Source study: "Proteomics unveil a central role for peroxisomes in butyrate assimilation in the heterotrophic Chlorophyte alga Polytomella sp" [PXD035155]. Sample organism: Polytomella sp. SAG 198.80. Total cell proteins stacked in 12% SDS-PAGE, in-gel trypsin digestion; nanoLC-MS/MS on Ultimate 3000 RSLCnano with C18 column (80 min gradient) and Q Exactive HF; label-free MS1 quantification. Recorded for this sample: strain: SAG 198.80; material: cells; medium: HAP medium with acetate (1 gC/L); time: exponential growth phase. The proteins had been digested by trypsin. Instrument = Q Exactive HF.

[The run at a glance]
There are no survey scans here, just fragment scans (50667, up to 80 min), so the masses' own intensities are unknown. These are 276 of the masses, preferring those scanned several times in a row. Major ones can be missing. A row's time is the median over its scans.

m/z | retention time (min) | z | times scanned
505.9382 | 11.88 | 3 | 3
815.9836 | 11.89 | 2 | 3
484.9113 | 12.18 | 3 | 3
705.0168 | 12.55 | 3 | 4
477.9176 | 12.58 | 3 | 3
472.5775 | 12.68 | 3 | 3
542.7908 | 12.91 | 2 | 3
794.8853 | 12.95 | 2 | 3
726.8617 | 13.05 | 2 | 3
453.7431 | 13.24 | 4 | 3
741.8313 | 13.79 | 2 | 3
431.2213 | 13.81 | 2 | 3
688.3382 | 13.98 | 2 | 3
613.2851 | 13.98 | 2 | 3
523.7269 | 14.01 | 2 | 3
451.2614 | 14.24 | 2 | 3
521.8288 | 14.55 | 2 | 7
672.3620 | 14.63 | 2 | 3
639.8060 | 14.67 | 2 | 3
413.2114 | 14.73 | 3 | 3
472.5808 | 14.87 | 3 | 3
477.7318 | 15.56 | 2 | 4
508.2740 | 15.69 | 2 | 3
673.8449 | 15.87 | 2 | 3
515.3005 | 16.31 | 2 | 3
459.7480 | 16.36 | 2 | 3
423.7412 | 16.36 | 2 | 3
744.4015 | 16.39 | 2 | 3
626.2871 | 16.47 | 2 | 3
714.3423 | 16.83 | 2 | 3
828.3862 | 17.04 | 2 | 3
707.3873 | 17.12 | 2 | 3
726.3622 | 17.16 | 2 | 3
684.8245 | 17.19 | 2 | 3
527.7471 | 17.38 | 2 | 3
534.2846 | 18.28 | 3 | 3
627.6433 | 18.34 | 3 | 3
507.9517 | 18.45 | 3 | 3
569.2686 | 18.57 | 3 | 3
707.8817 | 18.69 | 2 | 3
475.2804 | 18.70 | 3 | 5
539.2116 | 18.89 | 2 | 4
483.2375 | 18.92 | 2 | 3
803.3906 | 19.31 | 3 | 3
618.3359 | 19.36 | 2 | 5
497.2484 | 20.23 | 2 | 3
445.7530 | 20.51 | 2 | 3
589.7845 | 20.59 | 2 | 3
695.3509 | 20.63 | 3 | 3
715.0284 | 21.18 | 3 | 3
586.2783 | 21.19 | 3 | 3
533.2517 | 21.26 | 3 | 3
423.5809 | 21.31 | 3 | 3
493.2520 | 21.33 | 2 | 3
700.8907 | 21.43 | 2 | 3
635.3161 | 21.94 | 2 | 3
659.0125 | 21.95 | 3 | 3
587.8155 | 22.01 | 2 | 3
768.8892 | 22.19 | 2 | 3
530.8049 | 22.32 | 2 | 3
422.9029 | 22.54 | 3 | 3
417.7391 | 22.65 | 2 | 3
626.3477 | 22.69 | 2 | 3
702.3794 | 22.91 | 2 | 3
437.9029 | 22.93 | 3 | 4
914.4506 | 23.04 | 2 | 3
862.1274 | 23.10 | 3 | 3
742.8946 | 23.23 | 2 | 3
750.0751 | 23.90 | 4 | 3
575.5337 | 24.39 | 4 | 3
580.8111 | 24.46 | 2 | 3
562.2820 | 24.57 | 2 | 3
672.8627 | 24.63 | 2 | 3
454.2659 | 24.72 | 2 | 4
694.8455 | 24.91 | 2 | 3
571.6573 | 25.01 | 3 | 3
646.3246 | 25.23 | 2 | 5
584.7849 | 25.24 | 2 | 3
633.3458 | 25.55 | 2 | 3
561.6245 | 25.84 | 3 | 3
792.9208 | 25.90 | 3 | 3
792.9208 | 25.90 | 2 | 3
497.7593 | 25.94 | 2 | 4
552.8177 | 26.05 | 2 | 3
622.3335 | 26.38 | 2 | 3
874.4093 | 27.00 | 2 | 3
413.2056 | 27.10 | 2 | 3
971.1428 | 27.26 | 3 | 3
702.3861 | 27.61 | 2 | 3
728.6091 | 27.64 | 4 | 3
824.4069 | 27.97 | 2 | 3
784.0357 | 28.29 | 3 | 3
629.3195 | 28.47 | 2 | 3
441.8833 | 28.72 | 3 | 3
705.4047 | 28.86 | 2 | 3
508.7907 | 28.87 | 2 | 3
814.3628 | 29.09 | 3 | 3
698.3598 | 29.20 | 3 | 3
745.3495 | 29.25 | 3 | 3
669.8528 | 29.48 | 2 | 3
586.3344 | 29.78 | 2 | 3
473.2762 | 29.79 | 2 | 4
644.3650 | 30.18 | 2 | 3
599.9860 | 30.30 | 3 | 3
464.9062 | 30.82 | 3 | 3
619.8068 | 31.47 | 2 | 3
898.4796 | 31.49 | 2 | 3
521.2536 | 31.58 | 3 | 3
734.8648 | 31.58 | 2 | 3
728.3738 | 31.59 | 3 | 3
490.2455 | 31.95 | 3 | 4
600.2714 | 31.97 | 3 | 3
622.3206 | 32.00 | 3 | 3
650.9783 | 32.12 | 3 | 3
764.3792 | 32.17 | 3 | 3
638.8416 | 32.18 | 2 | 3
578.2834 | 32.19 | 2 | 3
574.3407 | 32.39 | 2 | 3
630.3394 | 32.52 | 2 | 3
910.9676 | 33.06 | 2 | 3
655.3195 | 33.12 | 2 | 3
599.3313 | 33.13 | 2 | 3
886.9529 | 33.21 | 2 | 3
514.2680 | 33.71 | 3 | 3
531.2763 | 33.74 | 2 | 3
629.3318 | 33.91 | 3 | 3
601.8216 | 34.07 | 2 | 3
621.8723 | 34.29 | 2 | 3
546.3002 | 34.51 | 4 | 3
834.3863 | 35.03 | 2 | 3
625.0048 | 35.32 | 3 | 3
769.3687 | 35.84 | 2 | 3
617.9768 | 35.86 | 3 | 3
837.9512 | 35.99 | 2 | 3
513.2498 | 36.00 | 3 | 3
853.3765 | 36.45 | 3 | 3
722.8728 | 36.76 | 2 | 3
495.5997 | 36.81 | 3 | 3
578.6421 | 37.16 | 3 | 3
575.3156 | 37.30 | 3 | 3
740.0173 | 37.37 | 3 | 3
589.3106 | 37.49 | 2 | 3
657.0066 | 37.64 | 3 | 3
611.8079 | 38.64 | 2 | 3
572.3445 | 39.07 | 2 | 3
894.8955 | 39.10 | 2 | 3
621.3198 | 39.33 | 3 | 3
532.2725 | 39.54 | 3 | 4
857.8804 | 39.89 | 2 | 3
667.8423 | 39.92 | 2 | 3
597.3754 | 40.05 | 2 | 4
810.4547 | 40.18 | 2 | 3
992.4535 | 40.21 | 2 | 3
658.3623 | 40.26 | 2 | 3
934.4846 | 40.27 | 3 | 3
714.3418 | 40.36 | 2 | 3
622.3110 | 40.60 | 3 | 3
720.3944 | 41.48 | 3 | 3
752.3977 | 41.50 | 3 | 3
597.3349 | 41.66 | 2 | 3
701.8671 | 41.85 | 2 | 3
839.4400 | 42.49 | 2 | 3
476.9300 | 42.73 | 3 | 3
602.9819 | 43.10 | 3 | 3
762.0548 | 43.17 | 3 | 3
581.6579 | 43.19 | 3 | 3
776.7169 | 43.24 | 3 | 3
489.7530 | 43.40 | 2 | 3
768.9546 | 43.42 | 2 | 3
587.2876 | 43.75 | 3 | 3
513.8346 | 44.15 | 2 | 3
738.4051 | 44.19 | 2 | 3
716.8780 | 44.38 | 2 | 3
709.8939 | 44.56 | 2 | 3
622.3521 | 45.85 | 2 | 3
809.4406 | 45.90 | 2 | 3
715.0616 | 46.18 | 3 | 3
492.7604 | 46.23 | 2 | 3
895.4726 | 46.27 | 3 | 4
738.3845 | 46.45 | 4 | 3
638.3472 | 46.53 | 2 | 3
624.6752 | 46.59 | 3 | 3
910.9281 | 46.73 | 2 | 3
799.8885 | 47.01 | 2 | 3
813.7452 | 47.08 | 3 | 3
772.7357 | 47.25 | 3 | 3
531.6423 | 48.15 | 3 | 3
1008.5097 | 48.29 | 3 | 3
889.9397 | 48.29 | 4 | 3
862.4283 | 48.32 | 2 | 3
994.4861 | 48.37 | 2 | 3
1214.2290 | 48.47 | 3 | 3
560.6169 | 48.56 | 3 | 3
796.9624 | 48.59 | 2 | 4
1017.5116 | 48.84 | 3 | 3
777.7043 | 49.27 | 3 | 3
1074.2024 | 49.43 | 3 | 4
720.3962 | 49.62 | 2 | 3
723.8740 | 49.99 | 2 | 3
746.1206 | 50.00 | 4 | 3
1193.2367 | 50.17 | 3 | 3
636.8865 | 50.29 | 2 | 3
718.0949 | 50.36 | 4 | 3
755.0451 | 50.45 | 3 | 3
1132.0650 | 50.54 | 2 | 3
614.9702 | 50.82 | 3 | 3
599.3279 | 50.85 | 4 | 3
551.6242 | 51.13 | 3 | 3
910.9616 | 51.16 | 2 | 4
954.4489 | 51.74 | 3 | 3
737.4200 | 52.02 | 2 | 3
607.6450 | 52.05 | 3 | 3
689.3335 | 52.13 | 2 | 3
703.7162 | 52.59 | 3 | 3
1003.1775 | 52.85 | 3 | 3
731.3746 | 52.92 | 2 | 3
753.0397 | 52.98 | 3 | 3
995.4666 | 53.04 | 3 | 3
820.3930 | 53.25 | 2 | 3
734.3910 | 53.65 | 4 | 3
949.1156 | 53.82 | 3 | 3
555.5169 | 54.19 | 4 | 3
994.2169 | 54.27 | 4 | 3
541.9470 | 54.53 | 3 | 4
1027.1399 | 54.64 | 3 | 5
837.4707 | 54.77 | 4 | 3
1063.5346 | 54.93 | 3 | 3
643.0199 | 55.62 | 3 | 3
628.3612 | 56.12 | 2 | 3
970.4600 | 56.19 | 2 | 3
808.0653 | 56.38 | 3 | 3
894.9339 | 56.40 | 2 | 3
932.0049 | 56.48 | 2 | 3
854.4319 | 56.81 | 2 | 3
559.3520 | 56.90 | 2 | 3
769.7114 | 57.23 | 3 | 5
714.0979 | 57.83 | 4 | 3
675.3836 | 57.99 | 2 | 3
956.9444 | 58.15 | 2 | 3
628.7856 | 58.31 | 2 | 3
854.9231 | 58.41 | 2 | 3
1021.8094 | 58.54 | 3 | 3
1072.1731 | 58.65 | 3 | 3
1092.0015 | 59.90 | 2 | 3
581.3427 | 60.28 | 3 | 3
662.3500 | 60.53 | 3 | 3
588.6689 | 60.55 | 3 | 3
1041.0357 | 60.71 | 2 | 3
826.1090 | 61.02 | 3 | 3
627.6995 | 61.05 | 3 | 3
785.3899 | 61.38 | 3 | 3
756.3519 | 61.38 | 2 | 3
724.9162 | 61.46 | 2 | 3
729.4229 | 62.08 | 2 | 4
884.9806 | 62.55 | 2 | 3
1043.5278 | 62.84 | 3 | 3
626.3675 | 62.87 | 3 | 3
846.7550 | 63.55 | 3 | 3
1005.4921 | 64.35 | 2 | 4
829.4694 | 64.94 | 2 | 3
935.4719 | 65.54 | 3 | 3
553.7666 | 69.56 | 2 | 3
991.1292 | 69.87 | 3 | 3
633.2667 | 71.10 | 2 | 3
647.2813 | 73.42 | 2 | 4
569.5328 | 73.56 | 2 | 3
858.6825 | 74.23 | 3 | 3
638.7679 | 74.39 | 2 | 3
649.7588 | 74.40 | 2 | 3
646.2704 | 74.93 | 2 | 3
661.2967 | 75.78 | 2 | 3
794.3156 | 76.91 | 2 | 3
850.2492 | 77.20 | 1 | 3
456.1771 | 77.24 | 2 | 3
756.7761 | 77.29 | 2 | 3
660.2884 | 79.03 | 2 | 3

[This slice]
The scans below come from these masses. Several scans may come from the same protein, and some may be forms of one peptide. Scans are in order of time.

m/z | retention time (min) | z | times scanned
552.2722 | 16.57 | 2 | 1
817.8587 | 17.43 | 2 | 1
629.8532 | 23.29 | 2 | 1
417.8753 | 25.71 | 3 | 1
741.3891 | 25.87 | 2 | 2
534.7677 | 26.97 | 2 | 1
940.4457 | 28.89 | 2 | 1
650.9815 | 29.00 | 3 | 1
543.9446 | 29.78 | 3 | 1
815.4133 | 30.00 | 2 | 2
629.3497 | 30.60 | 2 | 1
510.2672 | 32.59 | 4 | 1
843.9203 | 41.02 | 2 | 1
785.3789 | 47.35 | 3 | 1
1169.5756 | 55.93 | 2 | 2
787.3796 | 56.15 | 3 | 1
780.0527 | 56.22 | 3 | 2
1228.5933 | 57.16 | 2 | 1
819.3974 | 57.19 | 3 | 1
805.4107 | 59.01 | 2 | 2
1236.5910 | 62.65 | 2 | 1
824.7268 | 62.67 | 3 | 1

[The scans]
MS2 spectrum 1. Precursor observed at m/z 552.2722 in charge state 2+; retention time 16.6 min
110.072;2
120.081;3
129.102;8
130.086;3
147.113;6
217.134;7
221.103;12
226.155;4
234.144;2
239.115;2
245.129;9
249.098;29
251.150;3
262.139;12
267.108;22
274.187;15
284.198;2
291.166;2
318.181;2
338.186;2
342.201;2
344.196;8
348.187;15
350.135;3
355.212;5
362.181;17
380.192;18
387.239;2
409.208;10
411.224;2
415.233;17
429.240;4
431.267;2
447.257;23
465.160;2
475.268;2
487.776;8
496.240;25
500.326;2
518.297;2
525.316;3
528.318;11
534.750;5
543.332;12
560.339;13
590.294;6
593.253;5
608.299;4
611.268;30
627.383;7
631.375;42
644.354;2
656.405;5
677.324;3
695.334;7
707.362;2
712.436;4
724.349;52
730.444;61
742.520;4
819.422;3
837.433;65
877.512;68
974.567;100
Top candidate: EHLIDSFDK [confident]
From: Alpha-1,4 glucan phosphorylase (PPAR00522_LOCUS10682, A0A7S0V133, Polytomella parva)
Peaks accounted for: {"110.07": "imm H", "120.08": "imm F", "129.10": "y1-H2O", "130.09": "y1-NH3", "147.11": "y1", "239.12": "a2", "249.10": "b2-H2O", "262.14": "y2", "267.11": "b2", "342.20": "LID internal", "350.14": "DSF internal", "362.18": "b3-H2O", "380.19": "b3", "409.21": "y3", "465.16": "DSFD internal", "475.27": "b4-H2O", "496.24": "y4", "590.29": "b5-H2O", "593.25": "y5-H2O", "608.30": "b5", "611.27": "y5", "677.32": "b6-H2O", "695.33": "b6", "724.35": "y6", "819.42": "y7-H2O", "837.43": "y7"}
Apparently also in the isolation window: KPFVAIVGGSK (2+), giving b2 226.16, y2 234.14, y3 291.17, y4 348.19, y5 447.26, b5 543.33, y6 560.34, y7 631.38, y8 730.44, y9 877.51, y10 974.57

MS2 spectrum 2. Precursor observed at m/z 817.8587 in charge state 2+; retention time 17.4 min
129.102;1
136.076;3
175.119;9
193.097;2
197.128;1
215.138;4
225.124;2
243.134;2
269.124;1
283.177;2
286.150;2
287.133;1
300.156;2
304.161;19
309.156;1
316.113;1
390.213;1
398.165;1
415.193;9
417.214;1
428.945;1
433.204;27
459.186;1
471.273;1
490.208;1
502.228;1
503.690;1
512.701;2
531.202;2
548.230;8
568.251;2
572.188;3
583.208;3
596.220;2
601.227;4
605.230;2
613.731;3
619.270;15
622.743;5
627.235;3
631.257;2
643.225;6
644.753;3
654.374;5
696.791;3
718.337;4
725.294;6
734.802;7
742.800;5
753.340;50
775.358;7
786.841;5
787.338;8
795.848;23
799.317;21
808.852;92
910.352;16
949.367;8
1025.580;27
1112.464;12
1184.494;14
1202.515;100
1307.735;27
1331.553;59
Top candidate: ELGYTTETVADEER + a sodium ion in place of a proton (+21.982 Da) (site open) [fairly confident]
From: Alpha-1,4 glucan phosphorylase (PPAR00522_LOCUS10682, A0A7S0V133, Polytomella parva)
Peaks accounted for: {"136.08": "imm Y", "175.12": "y1", "215.14": "a2", "225.12": "b2-H2O", "243.13": "b2", "286.15": "y2-H2O", "287.13": "y2-NH3", "300.16": "b3", "304.16": "y2", "316.11": "ADE internal", "415.19": "y3-H2O", "433.20": "y3", "531.20": "y4-NH3", "548.23": "y4", "619.27": "y5", "696.79": "y12(2+)", "718.34": "y6", "753.34": "y13(2+)", "808.85": "precursor-H2O(2+)", "1202.52": "b11", "1331.55": "b12"}

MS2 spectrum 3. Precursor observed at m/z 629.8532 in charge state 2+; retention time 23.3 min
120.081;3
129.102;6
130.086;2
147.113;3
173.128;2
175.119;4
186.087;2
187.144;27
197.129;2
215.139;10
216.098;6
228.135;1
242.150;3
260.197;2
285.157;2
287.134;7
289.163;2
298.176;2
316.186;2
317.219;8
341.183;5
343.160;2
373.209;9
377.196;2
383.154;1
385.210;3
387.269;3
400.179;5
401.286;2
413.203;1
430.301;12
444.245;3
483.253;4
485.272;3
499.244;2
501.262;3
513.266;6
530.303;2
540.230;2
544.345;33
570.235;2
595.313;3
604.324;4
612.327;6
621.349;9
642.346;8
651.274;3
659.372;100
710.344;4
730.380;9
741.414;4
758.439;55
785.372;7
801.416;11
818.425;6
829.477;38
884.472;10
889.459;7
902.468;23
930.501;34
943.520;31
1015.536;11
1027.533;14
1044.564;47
Top candidate: TLTNAVN(+0.98)NLGLK [fairly confident] / TLTNAVNN(+0.98)LGLK [doubtful]
Localization is not certain.
From: Alpha-1,4 glucan phosphorylase (PPAR00522_LOCUS10682, A0A7S0V133, Polytomella parva)
Peaks accounted for (first sequence): {"129.10": "y1-H2O", "130.09": "y1-NH3", "147.11": "y1", "186.09": "NA internal", "187.14": "a2", "197.13": "b2-H2O", "215.14": "b2", "216.10": "TN internal", "228.14": "NL internal", "260.20": "y2", "285.16": "NAV internal", "287.13": "TNA internal", "298.18": "b3-H2O", "316.19": "b3", "317.22": "y3", "343.16": "N(+0.98)NL internal", "400.18": "NAVN(+0.98) internal", "413.20": "b4-NH3", "430.30": "y4", "483.25": "b5-H2O", "501.26": "b5", "544.35": "y5", "642.35": "y6-NH3", "659.37": "y6", "741.41": "y7-NH3", "758.44": "y7", "829.48": "y8", "943.52": "y9", "1027.53": "y10-NH3", "1044.56": "y10"}

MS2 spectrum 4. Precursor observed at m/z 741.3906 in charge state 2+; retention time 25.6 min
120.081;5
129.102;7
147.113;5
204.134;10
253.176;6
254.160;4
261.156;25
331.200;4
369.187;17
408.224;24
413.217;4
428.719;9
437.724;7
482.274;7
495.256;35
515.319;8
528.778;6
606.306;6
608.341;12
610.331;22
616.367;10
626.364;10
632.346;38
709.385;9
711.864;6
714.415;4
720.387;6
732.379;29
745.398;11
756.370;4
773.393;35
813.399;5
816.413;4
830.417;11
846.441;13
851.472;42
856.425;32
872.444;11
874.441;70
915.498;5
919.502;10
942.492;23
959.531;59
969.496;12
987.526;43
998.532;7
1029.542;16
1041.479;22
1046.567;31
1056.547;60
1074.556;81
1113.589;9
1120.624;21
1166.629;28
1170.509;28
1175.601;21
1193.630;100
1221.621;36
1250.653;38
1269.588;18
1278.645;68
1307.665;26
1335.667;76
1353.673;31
Top candidate: RPDIQYTISFGGK [confident]
From: Alpha-1,4 glucan phosphorylase (PPAR00522_LOCUS10682, A0A7S0V133, Polytomella parva)
Peaks accounted for: {"120.08": "imm F", "129.10": "y1-H2O", "147.11": "y1", "204.13": "y2", "254.16": "b2", "261.16": "y3", "369.19": "b3", "408.22": "y4", "428.72": "b7-H2O(2+)", "437.72": "b7(2+)", "482.27": "b4", "495.26": "y5", "528.78": "b9-H2O(2+)", "606.31": "y11-NH3(2+)", "608.34": "y6", "610.33": "b5", "709.39": "y7", "732.38": "precursor-H2O(2+)", "745.40": "a6", "756.37": "b6-NH3", "773.39": "b6", "846.44": "a7", "856.43": "b7-H2O", "872.44": "y8", "874.44": "b7", "959.53": "a8", "987.53": "b8", "1046.57": "a9", "1056.55": "b9-H2O", "1074.56": "b9", "1113.59": "y10", "1193.63": "a10", "1221.62": "b10", "1250.65": "a11", "1278.65": "b11", "1307.67": "y12-H2O", "1335.67": "b12"}

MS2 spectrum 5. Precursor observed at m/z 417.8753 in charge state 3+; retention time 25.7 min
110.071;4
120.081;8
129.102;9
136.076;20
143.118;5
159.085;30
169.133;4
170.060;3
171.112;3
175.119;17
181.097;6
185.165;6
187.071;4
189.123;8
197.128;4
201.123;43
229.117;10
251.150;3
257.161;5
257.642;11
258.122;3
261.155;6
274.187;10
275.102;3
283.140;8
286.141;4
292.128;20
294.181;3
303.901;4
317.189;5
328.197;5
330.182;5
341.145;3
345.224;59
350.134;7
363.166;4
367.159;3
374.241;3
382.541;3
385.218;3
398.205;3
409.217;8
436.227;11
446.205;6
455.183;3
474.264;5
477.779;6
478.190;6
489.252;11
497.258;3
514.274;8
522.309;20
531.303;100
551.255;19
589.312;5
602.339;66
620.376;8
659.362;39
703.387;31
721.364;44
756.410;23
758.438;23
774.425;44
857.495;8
Top candidate: DAYQATAWAVR [confident]
From: Alpha-1,4 glucan phosphorylase (PPAR00522_LOCUS10682, A0A7S0V133, Polytomella parva)
Peaks accounted for: {"136.08": "imm Y", "143.12": "AV-CO internal", "171.11": "AV internal", "175.12": "y1", "187.07": "b2", "257.16": "y2-NH3", "257.64": "y4-NH3(2+)", "258.12": "AW internal", "274.19": "y2", "292.13": "YQ internal", "328.20": "y3-NH3", "345.22": "y3", "350.13": "b3", "363.17": "AYQ internal", "478.19": "b4", "514.27": "y4-NH3", "531.30": "y4", "602.34": "y5", "703.39": "y6", "756.41": "y7-H2O", "774.43": "y7"}

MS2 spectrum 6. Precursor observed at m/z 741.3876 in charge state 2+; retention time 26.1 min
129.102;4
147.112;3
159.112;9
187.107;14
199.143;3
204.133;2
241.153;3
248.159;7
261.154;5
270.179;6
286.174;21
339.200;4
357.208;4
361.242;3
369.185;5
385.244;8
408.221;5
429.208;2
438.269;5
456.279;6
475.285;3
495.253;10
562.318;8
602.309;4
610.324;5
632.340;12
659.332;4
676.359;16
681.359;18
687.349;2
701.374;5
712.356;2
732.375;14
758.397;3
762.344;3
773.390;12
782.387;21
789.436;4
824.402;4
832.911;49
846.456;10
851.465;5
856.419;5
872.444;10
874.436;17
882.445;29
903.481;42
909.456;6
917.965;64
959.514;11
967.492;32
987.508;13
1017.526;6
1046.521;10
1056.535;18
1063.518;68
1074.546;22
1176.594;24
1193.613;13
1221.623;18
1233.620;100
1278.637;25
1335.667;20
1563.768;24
Same precursor as scan 4 and at about the same time. Shared peaks include scan 4's b11, b12, y1, y2, y3, y4, y5 and y8.
Top candidate: RPDIQYTISFGGK [confident]
From: Alpha-1,4 glucan phosphorylase (PPAR00522_LOCUS10682, A0A7S0V133, Polytomella parva)
Peaks accounted for: {"129.10": "y1-H2O", "147.11": "y1", "187.11": "y2-NH3", "204.13": "y2", "261.15": "y3", "369.19": "b3", "408.22": "y4", "429.21": "b7-NH3(2+)", "495.25": "y5", "602.31": "b10-H2O(2+)", "610.32": "b5", "659.33": "b12-H2O(2+)", "732.38": "precursor-H2O(2+)", "773.39": "b6", "856.42": "b7-H2O", "872.44": "y8", "874.44": "b7", "1056.54": "b9-H2O", "1074.55": "b9", "1221.62": "b10", "1278.64": "b11", "1335.67": "b12"}

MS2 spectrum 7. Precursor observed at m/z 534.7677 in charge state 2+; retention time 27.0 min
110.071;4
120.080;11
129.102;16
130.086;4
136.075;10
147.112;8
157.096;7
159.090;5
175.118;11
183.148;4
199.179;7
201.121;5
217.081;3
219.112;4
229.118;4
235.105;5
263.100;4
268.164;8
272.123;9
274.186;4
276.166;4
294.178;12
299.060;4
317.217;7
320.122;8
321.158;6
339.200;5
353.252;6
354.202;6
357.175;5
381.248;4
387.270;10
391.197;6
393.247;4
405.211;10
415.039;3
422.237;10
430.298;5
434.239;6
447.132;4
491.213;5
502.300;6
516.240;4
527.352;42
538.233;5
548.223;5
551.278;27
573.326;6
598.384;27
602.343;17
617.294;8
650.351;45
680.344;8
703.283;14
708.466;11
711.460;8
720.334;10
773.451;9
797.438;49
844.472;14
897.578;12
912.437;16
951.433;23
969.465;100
Top candidate: VGDFVEQFK [confident]
From: Uncharacterized protein (PPAR00522_LOCUS5637, A0A7S0UU08, Polytomella parva)
Peaks accounted for: {"120.08": "imm F", "129.10": "a2", "130.09": "y1-NH3", "147.11": "y1", "157.10": "b2", "272.12": "b3", "276.17": "y2-H2O", "294.18": "y2", "320.12": "GDF internal", "357.18": "VEQ internal", "405.21": "y3-NH3", "422.24": "y3", "491.21": "DFVE internal", "551.28": "y4", "650.35": "y5", "912.44": "y7", "969.47": "y8"}

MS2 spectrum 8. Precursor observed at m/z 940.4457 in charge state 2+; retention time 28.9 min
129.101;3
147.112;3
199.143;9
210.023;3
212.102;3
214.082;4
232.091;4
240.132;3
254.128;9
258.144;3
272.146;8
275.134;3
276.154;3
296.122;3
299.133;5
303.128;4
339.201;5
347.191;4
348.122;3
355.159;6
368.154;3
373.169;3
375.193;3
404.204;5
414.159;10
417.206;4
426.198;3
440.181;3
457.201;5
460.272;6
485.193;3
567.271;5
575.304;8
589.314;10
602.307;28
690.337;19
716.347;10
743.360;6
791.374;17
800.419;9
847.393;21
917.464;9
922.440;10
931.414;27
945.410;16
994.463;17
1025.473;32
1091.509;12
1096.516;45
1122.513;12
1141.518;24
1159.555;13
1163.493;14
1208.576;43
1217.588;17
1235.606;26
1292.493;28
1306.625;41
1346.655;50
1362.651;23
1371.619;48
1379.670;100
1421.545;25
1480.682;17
Top candidate: SSGAPTPSVASFSESLNNK [confident]
From: Alpha-1,4 glucan phosphorylase (PPAR00522_LOCUS10682, A0A7S0V133, Polytomella parva)
Peaks accounted for: {"129.10": "y1-H2O", "147.11": "y1", "214.08": "b3-H2O", "232.09": "b3", "240.13": "SVA-H2O internal", "258.14": "SVA internal", "275.13": "a4", "303.13": "b4", "375.19": "y3", "575.30": "y5", "690.34": "y13(2+)", "791.37": "y7", "1025.47": "y9", "1096.52": "y10", "1362.65": "y13-NH3", "1379.67": "y13"}

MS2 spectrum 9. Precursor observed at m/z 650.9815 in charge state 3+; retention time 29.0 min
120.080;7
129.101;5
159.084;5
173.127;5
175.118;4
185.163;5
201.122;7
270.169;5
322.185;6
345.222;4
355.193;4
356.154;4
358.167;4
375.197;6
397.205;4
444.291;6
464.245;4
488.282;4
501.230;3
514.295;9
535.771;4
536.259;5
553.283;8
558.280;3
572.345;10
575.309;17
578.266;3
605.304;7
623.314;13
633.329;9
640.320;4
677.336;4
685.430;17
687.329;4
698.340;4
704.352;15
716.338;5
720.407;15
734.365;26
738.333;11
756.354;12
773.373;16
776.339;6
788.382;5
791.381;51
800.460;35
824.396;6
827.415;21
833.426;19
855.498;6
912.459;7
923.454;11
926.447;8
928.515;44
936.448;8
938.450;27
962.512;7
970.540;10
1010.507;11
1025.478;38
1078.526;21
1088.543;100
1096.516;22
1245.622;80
Relative to scan 8, the neutral mass is about 71.05 Da heavier. The peaks in common include that scan's y3, y5, y7, y9 and y10.
Top candidate: ASSGAPTPSVASFSESLNNK [fairly confident]
From: Alpha-1,4 glucan phosphorylase (PPAR00522_LOCUS10682, A0A7S0V133, Polytomella parva)
Peaks accounted for: {"120.08": "imm F", "129.10": "y1-H2O", "355.19": "PSVA internal", "356.15": "b5-H2O", "358.17": "y3-NH3", "375.20": "y3", "488.28": "y4", "558.28": "y5-NH3", "575.31": "y5", "687.33": "y6-NH3", "704.35": "y6", "738.33": "b9-H2O", "756.35": "b9", "773.37": "y7-H2O", "791.38": "y7", "926.45": "b11", "938.45": "y8", "1025.48": "y9", "1096.52": "y10"}

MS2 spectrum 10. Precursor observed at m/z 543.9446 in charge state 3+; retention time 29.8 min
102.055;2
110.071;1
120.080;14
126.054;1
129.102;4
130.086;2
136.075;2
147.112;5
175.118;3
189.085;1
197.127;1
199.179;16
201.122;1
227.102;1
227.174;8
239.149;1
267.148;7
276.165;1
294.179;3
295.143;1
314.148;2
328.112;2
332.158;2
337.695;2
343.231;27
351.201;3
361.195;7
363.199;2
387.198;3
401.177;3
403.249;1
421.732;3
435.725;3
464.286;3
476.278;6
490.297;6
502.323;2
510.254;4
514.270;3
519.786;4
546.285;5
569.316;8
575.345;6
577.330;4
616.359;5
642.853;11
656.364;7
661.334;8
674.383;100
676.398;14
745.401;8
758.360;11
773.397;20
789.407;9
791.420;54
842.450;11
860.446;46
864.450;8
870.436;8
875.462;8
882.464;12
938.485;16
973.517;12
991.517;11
Top candidate: ESEFVRPGYTLGFK [fairly confident]
From: Transmembrane 9 superfamily member (PPAR00522_LOCUS20743, A0A7S0YS88, Polytomella parva)
Peaks accounted for: {"102.06": "a1", "120.08": "imm F", "129.10": "y1-H2O", "130.09": "y1-NH3", "136.08": "imm Y", "147.11": "y1", "189.09": "a2", "294.18": "y2", "328.11": "b3-H2O", "351.20": "y3", "464.29": "y4", "519.79": "y9(2+)", "569.32": "y10(2+)", "642.85": "y11(2+)", "864.45": "y8-H2O", "882.46": "y8"}

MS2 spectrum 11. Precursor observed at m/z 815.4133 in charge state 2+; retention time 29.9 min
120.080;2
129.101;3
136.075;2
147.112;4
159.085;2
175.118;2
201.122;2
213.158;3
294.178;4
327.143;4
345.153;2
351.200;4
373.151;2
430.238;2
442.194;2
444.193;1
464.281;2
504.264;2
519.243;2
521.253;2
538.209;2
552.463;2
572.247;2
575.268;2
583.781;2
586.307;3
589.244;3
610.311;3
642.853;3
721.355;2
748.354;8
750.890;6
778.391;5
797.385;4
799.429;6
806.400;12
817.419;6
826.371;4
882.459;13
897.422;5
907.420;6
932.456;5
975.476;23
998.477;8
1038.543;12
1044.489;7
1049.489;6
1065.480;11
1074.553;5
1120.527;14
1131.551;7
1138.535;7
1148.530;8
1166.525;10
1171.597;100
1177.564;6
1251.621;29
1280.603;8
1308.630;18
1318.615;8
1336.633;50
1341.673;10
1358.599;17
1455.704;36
The same neutral mass as scan 10, in a different charge state and at about the same time. The peaks in common include that scan's y1, y2, y3, y4, y8 and y11(2+).
Top candidate: ESEFVRPGYTLGFK [confident]
From: Transmembrane 9 superfamily member (PPAR00522_LOCUS20743, A0A7S0YS88, Polytomella parva)
Peaks accounted for: {"120.08": "imm F", "129.10": "y1-H2O", "136.08": "imm Y", "147.11": "y1", "294.18": "y2", "351.20": "y3", "464.28": "y4", "575.27": "b10-NH3(2+)", "583.78": "b10(2+)", "642.85": "y11(2+)", "748.35": "b6", "750.89": "y13(2+)", "806.40": "precursor-H2O(2+)", "882.46": "y8", "1038.54": "y9", "1065.48": "b9", "1138.54": "a10", "1148.53": "b10-H2O", "1166.53": "b10", "1318.62": "b12-H2O", "1336.63": "b12"}
Apparently also in the isolation window: WTGIPVSQLQQSER (2+), giving y1 175.12, b3 345.15, y4 519.24, y8 975.48, y10 1171.60

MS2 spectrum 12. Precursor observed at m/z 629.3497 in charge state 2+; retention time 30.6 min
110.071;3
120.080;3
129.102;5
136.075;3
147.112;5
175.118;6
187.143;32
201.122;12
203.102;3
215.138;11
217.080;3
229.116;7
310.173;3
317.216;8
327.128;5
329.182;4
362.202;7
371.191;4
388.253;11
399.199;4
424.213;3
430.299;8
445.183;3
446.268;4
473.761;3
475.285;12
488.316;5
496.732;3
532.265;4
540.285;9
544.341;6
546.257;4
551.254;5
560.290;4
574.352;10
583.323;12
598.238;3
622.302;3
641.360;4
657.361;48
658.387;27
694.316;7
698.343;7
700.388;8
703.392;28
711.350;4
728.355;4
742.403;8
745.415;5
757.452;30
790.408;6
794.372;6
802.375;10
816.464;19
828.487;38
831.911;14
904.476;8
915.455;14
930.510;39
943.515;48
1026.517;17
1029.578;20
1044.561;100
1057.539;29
Relative to scan 3, this peptide measures about 1.01 Da lighter. Recurring here: scan 3's b2, y1, y3, y4 and y5. Shifted by that mass: scan 3's y8 to 828.49.
Top candidate: TLTNAVNNLGLK [fairly confident]
From: Alpha-1,4 glucan phosphorylase (PPAR00522_LOCUS10682, A0A7S0V133, Polytomella parva)
Peaks accounted for: {"129.10": "y1-H2O", "147.11": "y1", "187.14": "a2", "215.14": "b2", "317.22": "y3", "329.18": "LTN internal", "399.20": "NAVN internal", "430.30": "y4", "544.34": "y5", "641.36": "y6-NH3", "658.39": "y6", "757.45": "y7", "828.49": "y8"}

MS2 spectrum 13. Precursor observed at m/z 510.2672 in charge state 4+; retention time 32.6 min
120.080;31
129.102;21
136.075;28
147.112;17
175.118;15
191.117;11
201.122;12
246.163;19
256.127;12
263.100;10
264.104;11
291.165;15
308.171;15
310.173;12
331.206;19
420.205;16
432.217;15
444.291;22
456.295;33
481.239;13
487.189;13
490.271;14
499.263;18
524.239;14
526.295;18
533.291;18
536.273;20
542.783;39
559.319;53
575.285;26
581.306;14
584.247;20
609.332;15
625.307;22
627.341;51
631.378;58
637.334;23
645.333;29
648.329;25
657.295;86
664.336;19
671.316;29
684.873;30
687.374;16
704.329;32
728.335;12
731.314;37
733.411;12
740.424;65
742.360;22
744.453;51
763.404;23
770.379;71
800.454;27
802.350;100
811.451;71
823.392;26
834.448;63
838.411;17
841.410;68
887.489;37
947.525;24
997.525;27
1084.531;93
Top candidate: VAHAYDLAISGEALTHLEK [confident]
From: Uncharacterized protein (PPAR00522_LOCUS20068, A0A7S0VH22, Polytomella parva)
Peaks accounted for: {"129.10": "y1-H2O", "136.08": "imm Y", "147.11": "y1", "308.17": "b3", "481.24": "THLE internal", "487.19": "HAYD internal", "499.26": "y9(2+)", "526.30": "y4", "542.78": "y10(2+)", "609.33": "y5-H2O", "627.34": "y5", "657.30": "b6", "740.42": "y6", "770.38": "b7", "841.41": "b8", "997.53": "y9"}

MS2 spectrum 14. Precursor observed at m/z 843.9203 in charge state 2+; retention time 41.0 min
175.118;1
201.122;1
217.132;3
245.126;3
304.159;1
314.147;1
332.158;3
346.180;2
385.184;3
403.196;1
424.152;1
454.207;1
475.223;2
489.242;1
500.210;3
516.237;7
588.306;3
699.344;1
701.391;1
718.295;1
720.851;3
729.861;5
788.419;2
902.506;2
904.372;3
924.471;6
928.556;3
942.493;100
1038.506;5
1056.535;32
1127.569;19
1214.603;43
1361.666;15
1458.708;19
Top candidate: DIPFSANPGSLIEGNR [confident]
From: Transmembrane 9 superfamily member (PPAR00522_LOCUS20743, A0A7S0YS88, Polytomella parva)
Peaks accounted for: {"175.12": "y1", "201.12": "a2", "217.13": "PF-CO internal", "245.13": "PF internal", "314.15": "PFS-H2O internal", "332.16": "PFS internal", "346.18": "y3", "403.20": "PFSA internal", "475.22": "y4", "588.31": "y5", "701.39": "y6", "729.86": "y14(2+)", "788.42": "y7", "942.49": "y9", "1056.54": "y10", "1127.57": "y11", "1214.60": "y12", "1361.67": "y13"}

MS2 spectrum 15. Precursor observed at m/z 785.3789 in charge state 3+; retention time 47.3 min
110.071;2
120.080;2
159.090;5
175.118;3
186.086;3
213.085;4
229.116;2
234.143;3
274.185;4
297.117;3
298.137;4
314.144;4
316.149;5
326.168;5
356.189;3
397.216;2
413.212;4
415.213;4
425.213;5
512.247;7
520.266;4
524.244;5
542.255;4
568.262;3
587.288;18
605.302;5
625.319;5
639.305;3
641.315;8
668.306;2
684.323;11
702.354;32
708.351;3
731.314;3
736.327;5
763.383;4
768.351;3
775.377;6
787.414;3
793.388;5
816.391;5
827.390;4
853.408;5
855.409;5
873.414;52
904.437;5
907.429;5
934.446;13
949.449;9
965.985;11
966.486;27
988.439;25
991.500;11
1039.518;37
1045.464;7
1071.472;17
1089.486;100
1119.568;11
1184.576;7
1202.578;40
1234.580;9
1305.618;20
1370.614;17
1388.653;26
Top candidate: GQQVEVPDIWLTDGNPW(+15.99)EVR [leaning]
From: Alpha-1,4 glucan phosphorylase (PPAR00522_LOCUS10682, A0A7S0V133, Polytomella parva), if the peptide is right
Peaks accounted for: {"159.09": "imm W", "175.12": "y1", "186.09": "b2", "213.09": "PD internal", "229.12": "VE internal", "274.19": "y2", "297.12": "b3-NH3", "314.14": "b3", "326.17": "EVP internal", "356.19": "QQV internal", "413.21": "b4", "512.25": "PDIW internal", "524.24": "b5-H2O", "542.26": "b5", "587.29": "y4-H2O", "605.30": "y4", "641.32": "b6", "702.35": "y5", "816.39": "y6", "853.41": "b8", "855.41": "y7-H2O", "873.41": "y7", "949.45": "b9-NH3", "966.49": "b9", "988.44": "y8", "1071.47": "y9-H2O", "1089.49": "y9", "1184.58": "y10-H2O", "1202.58": "y10", "1388.65": "y11"}

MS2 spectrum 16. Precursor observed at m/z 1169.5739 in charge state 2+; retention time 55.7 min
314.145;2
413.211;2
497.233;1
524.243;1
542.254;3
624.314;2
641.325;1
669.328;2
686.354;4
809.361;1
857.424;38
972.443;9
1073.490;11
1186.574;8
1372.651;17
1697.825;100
Top candidate: GQQVEVPDIWLTDGNPWEVR [confident]
From: Alpha-1,4 glucan phosphorylase (PPAR00522_LOCUS10682, A0A7S0V133, Polytomella parva)
Peaks accounted for: {"314.15": "b3", "413.21": "b4", "524.24": "b5-H2O", "542.25": "b5", "641.33": "b6", "669.33": "y5-NH3", "686.35": "y5", "857.42": "y7", "972.44": "y8", "1073.49": "y9", "1186.57": "y10", "1372.65": "y11", "1697.83": "y14"}

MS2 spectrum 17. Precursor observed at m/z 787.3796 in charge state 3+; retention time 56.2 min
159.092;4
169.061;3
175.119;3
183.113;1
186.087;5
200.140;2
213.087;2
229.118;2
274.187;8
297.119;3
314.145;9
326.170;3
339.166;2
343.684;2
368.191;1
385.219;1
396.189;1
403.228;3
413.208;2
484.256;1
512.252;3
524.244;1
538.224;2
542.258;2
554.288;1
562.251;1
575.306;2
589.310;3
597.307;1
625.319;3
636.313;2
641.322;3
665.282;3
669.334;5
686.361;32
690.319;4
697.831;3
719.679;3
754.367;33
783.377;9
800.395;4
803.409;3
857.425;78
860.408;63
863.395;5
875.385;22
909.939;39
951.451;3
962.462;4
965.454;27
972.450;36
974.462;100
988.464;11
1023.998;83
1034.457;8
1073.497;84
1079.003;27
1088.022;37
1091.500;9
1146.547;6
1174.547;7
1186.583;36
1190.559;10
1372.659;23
Against scan 16, the neutral mass is about 21.98 Da heavier. Shared peaks include scan 16's b5, b6, y5, y7, y8, y9, y10 and y11.
Top candidate: GQQVEVPDIWLTDGNPWEVR and a sodium ion in place of a proton (+21.982 Da), position not fixed by the fragments [fairly confident]
From: Alpha-1,4 glucan phosphorylase (PPAR00522_LOCUS10682, A0A7S0V133, Polytomella parva)
Peaks accounted for: {"159.09": "imm W", "169.06": "b2-NH3", "175.12": "y1", "186.09": "b2", "229.12": "VE internal", "274.19": "y2", "297.12": "b3-NH3", "314.15": "b3", "326.17": "EVP internal", "343.68": "y5(2+)", "385.22": "y3-H2O", "396.19": "b4-NH3", "403.23": "y3", "413.21": "b4", "512.25": "PWEV internal", "524.24": "b5-H2O", "542.26": "b5", "589.31": "y4", "641.32": "b6", "669.33": "y5-NH3", "686.36": "y5", "783.38": "y6-NH3", "800.40": "y6", "857.43": "y7", "860.41": "y14(2+)", "875.39": "b8", "909.94": "y15(2+)", "965.45": "y16-H2O(2+)", "972.45": "y8", "974.46": "y16(2+)", "988.46": "b9", "1024.00": "y17(2+)", "1073.50": "y9", "1088.02": "y18(2+)", "1146.55": "a10", "1174.55": "b10", "1186.58": "y10", "1372.66": "y11"}

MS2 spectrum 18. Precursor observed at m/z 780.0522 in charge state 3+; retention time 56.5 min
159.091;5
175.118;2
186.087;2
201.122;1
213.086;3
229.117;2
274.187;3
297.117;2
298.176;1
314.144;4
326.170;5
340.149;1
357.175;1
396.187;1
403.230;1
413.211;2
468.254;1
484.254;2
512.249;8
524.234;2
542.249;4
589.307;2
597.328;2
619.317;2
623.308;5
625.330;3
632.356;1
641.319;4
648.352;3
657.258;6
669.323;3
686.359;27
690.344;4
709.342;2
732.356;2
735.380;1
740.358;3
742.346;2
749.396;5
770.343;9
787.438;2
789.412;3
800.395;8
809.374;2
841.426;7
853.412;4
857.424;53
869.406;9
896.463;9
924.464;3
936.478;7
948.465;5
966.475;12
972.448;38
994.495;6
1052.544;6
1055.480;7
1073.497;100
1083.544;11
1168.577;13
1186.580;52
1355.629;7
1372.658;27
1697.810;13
The same neutral mass as scan 16, in a different charge state. Recurring here: scan 16's b6, y5, y7, y8, y9, y10, y11 and y14.
Top candidate: GQQVEVPDIWLTDGNPWEVR [confident]
From: Alpha-1,4 glucan phosphorylase (PPAR00522_LOCUS10682, A0A7S0V133, Polytomella parva)
Peaks accounted for: {"159.09": "imm W", "175.12": "y1", "186.09": "b2", "201.12": "VE-CO internal", "213.09": "PD internal", "229.12": "VE internal", "274.19": "y2", "297.12": "b3-NH3", "314.14": "b3", "326.17": "EVP internal", "357.18": "QVE internal", "396.19": "b4-NH3", "403.23": "y3", "413.21": "b4", "512.25": "PDIW internal", "542.25": "b5", "589.31": "y4", "623.31": "b6-H2O", "625.33": "PDIWL internal", "641.32": "b6", "686.36": "y5", "800.40": "y6", "857.42": "y7", "948.47": "b9-H2O", "972.45": "y8", "1055.48": "y9-H2O", "1073.50": "y9", "1168.58": "y10-H2O", "1186.58": "y10", "1355.63": "y11-NH3", "1372.66": "y11", "1697.81": "y14"}

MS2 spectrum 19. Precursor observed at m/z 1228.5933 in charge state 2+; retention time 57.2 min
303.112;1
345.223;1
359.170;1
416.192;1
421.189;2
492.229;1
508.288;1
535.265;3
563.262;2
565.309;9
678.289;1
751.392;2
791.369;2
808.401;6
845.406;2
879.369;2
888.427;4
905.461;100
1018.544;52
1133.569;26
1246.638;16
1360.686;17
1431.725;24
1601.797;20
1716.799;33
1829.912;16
Top candidate: LAAC(+57.02)FLDSM(+15.99)ANLDLPGWGYGIR [confident]
From: Alpha-1,4 glucan phosphorylase (PPAR00522_LOCUS10682, A0A7S0V133, Polytomella parva)
Peaks accounted for: {"303.11": "AAC(+57.02) internal", "345.22": "y3", "416.19": "b4", "421.19": "C(+57.02)FL internal", "492.23": "AC(+57.02)FL internal", "508.29": "y4", "535.27": "a5", "563.26": "b5", "565.31": "y5", "751.39": "y6", "791.37": "b7", "808.40": "y7", "888.43": "y8-NH3", "905.46": "y8", "1018.54": "y9", "1133.57": "y10", "1246.64": "y11", "1360.69": "y12", "1431.73": "y13", "1601.80": "y15-CH4SO", "1829.91": "y17-CH4SO"}

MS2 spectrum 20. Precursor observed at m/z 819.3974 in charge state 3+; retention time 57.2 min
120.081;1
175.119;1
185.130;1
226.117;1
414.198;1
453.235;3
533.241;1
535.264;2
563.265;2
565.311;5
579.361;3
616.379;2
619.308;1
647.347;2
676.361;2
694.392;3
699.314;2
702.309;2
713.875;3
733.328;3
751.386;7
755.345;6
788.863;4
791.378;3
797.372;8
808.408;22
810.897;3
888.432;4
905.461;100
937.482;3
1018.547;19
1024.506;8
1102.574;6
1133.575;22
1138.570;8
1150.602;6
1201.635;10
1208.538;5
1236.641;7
Same neutral mass as scan 19, at another charge and at about the same time. The peaks in common include scan 19's b5, b7, y5, y6, y7, y8, y9 and y10.
Top candidate: LAAC(+57.02)FLDSM(+15.99)ANLDLPGWGYGIR [confident]
From: Alpha-1,4 glucan phosphorylase (PPAR00522_LOCUS10682, A0A7S0V133, Polytomella parva)
Peaks accounted for: {"120.08": "imm F", "175.12": "y1", "185.13": "b2", "414.20": "ANLD internal", "453.24": "y8(2+)", "563.27": "b5", "565.31": "y5", "751.39": "y6", "791.38": "b7", "808.41": "y7", "888.43": "y8-NH3", "905.46": "y8", "1018.55": "y9", "1133.58": "y10"}

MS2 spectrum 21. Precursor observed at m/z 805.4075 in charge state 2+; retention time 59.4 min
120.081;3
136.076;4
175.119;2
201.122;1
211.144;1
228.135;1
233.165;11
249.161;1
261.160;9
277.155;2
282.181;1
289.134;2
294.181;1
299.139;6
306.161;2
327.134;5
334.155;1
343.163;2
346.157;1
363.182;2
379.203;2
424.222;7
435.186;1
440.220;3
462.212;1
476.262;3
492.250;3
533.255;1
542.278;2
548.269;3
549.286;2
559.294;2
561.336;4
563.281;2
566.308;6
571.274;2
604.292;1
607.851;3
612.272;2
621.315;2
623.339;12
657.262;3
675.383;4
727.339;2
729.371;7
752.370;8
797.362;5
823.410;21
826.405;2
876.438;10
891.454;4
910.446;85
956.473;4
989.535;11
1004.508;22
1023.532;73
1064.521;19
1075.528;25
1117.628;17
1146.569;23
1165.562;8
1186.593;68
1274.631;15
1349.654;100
Top candidate: FIYYLSAEFLMGR [confident]
From: Alpha-1,4 glucan phosphorylase (PPAR00522_LOCUS10682, A0A7S0V133, Polytomella parva)
Peaks accounted for: {"120.08": "imm F", "136.08": "imm Y", "175.12": "y1", "201.12": "LS internal", "233.17": "a2", "249.16": "IY-CO internal", "261.16": "b2", "277.16": "IY internal", "299.14": "YY-CO internal", "327.13": "YY internal", "346.16": "y3-NH3", "363.18": "y3", "424.22": "b3", "435.19": "SAEF internal", "440.22": "IYY internal", "476.26": "y4", "623.34": "y5", "752.37": "y6", "823.41": "y7", "910.45": "y8", "1023.53": "y9", "1186.59": "y10", "1349.65": "y11"}

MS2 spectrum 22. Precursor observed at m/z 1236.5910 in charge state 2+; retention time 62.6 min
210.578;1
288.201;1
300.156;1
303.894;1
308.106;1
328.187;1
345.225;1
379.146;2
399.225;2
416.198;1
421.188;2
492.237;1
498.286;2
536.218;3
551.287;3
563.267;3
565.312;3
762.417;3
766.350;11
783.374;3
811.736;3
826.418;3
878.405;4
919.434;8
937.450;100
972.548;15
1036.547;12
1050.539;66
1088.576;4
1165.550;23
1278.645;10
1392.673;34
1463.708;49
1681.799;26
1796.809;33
Compared with scan 19, the neutral mass is about 16.00 Da heavier. Recurring here: that scan's b4, b5, y3 and y5.
Top candidate: LAAC(+57.02)FLDSMANLDLPGW(+31.99)GYGIR [fairly confident]
From: Alpha-1,4 glucan phosphorylase (PPAR00522_LOCUS10682, A0A7S0V133, Polytomella parva)
Peaks accounted for: {"288.20": "y2", "308.11": "C(+57.02)F internal", "345.23": "y3", "416.20": "b4", "421.19": "C(+57.02)FL internal", "536.22": "C(+57.02)FLD internal", "563.27": "b5", "565.31": "y5", "766.35": "y6-NH3", "783.37": "y6", "878.41": "b8", "937.45": "y8", "1050.54": "y9", "1165.55": "y10", "1278.65": "y11", "1392.67": "y12", "1463.71": "y13", "1681.80": "y15", "1796.81": "y16"}

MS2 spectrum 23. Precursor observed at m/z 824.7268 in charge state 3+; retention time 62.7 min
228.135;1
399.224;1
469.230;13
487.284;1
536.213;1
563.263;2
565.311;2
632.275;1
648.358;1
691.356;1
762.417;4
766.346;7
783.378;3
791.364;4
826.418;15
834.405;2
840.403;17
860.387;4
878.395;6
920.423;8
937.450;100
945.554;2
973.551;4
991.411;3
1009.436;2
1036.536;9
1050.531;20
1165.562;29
Top candidate: LAAC(+57.02)FLDSMANLDLPGW(+31.99)GYGIR [tentative]
From: Alpha-1,4 glucan phosphorylase (PPAR00522_LOCUS10682, A0A7S0V133, Polytomella parva), if the peptide is right
Peaks accounted for: {"228.14": "NL internal", "469.23": "y8(2+)", "536.21": "C(+57.02)FLD internal", "563.26": "b5", "565.31": "y5", "766.35": "y6-NH3", "783.38": "y6", "791.36": "b7", "840.40": "y7", "860.39": "b8-H2O", "878.40": "b8", "920.42": "y8-NH3", "937.45": "y8", "1009.44": "b9", "1050.53": "y9", "1165.56": "y10"}

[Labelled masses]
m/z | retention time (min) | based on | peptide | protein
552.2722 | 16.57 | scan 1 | EHLIDSFDK | Alpha-1,4 glucan phosphorylase (A0A7S0V133)
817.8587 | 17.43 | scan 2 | ELGYTTETVADEER with a sodium ion in place of a proton (+21.982 Da) (unlocalised) | Alpha-1,4 glucan phosphorylase (A0A7S0V133)
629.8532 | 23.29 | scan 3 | TLTNAVN(+0.98)NLGLK (site uncertain) | Alpha-1,4 glucan phosphorylase (A0A7S0V133)
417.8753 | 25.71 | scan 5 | DAYQATAWAVR | Alpha-1,4 glucan phosphorylase (A0A7S0V133)
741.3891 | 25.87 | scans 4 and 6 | RPDIQYTISFGGK | Alpha-1,4 glucan phosphorylase (A0A7S0V133)
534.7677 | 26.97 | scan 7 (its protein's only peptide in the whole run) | VGDFVEQFK | Uncharacterized protein (A0A7S0UU08) (rests on one peptide)
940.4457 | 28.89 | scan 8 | SSGAPTPSVASFSESLNNK | Alpha-1,4 glucan phosphorylase (A0A7S0V133)
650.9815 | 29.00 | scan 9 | ASSGAPTPSVASFSESLNNK | Alpha-1,4 glucan phosphorylase (A0A7S0V133)
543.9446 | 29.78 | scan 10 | ESEFVRPGYTLGFK | Transmembrane 9 superfamily member (A0A7S0YS88)
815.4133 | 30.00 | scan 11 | ESEFVRPGYTLGFK | Transmembrane 9 superfamily member (A0A7S0YS88)
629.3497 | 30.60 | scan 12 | TLTNAVNNLGLK | Alpha-1,4 glucan phosphorylase (A0A7S0V133)
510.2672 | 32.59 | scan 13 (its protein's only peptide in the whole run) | VAHAYDLAISGEALTHLEK | Uncharacterized protein (A0A7S0VH22) (rests on one peptide)
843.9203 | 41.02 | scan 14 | DIPFSANPGSLIEGNR | Transmembrane 9 superfamily member (A0A7S0YS88)
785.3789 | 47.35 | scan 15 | GQQVEVPDIWLTDGNPW(+15.99)EVR (uncertain) | Alpha-1,4 glucan phosphorylase (A0A7S0V133), if the peptide is right
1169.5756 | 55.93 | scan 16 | GQQVEVPDIWLTDGNPWEVR | Alpha-1,4 glucan phosphorylase (A0A7S0V133)
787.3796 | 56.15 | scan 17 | GQQVEVPDIWLTDGNPWEVR + a sodium ion in place of a proton (+21.982 Da) (site open) | Alpha-1,4 glucan phosphorylase (A0A7S0V133)
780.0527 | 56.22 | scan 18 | GQQVEVPDIWLTDGNPWEVR | Alpha-1,4 glucan phosphorylase (A0A7S0V133)
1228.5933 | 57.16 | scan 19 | LAAC(+57.02)FLDSM(+15.99)ANLDLPGWGYGIR | Alpha-1,4 glucan phosphorylase (A0A7S0V133)
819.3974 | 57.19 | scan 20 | LAAC(+57.02)FLDSM(+15.99)ANLDLPGWGYGIR | Alpha-1,4 glucan phosphorylase (A0A7S0V133)
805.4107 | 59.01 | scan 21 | FIYYLSAEFLMGR | Alpha-1,4 glucan phosphorylase (A0A7S0V133)
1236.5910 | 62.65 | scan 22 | LAAC(+57.02)FLDSMANLDLPGW(+31.99)GYGIR | Alpha-1,4 glucan phosphorylase (A0A7S0V133)
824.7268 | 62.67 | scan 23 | LAAC(+57.02)FLDSMANLDLPGW(+31.99)GYGIR (only a guess) | Alpha-1,4 glucan phosphorylase (A0A7S0V133), if the peptide is right

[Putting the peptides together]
- Scans 1, 2, 3, 4, 5, 6, 8, 9, 12, 16, 17, 18, 19, 20, 21 and 22: 10 peptides of Alpha-1,4 glucan phosphorylase (PPAR00522_LOCUS10682, A0A7S0V133, Polytomella parva). These scans cover residues 50-69, 84-103, 115-139, 148-161, 173-194 and 208-240 of its 879 residues. Scans 15 and 23 may belong here too.
- Scans 10, 11 and 14: 2 peptides of Transmembrane 9 superfamily member (PPAR00522_LOCUS20743, A0A7S0YS88, Polytomella parva). These scans cover residues 66-81 and 146-159 of its 221 residues.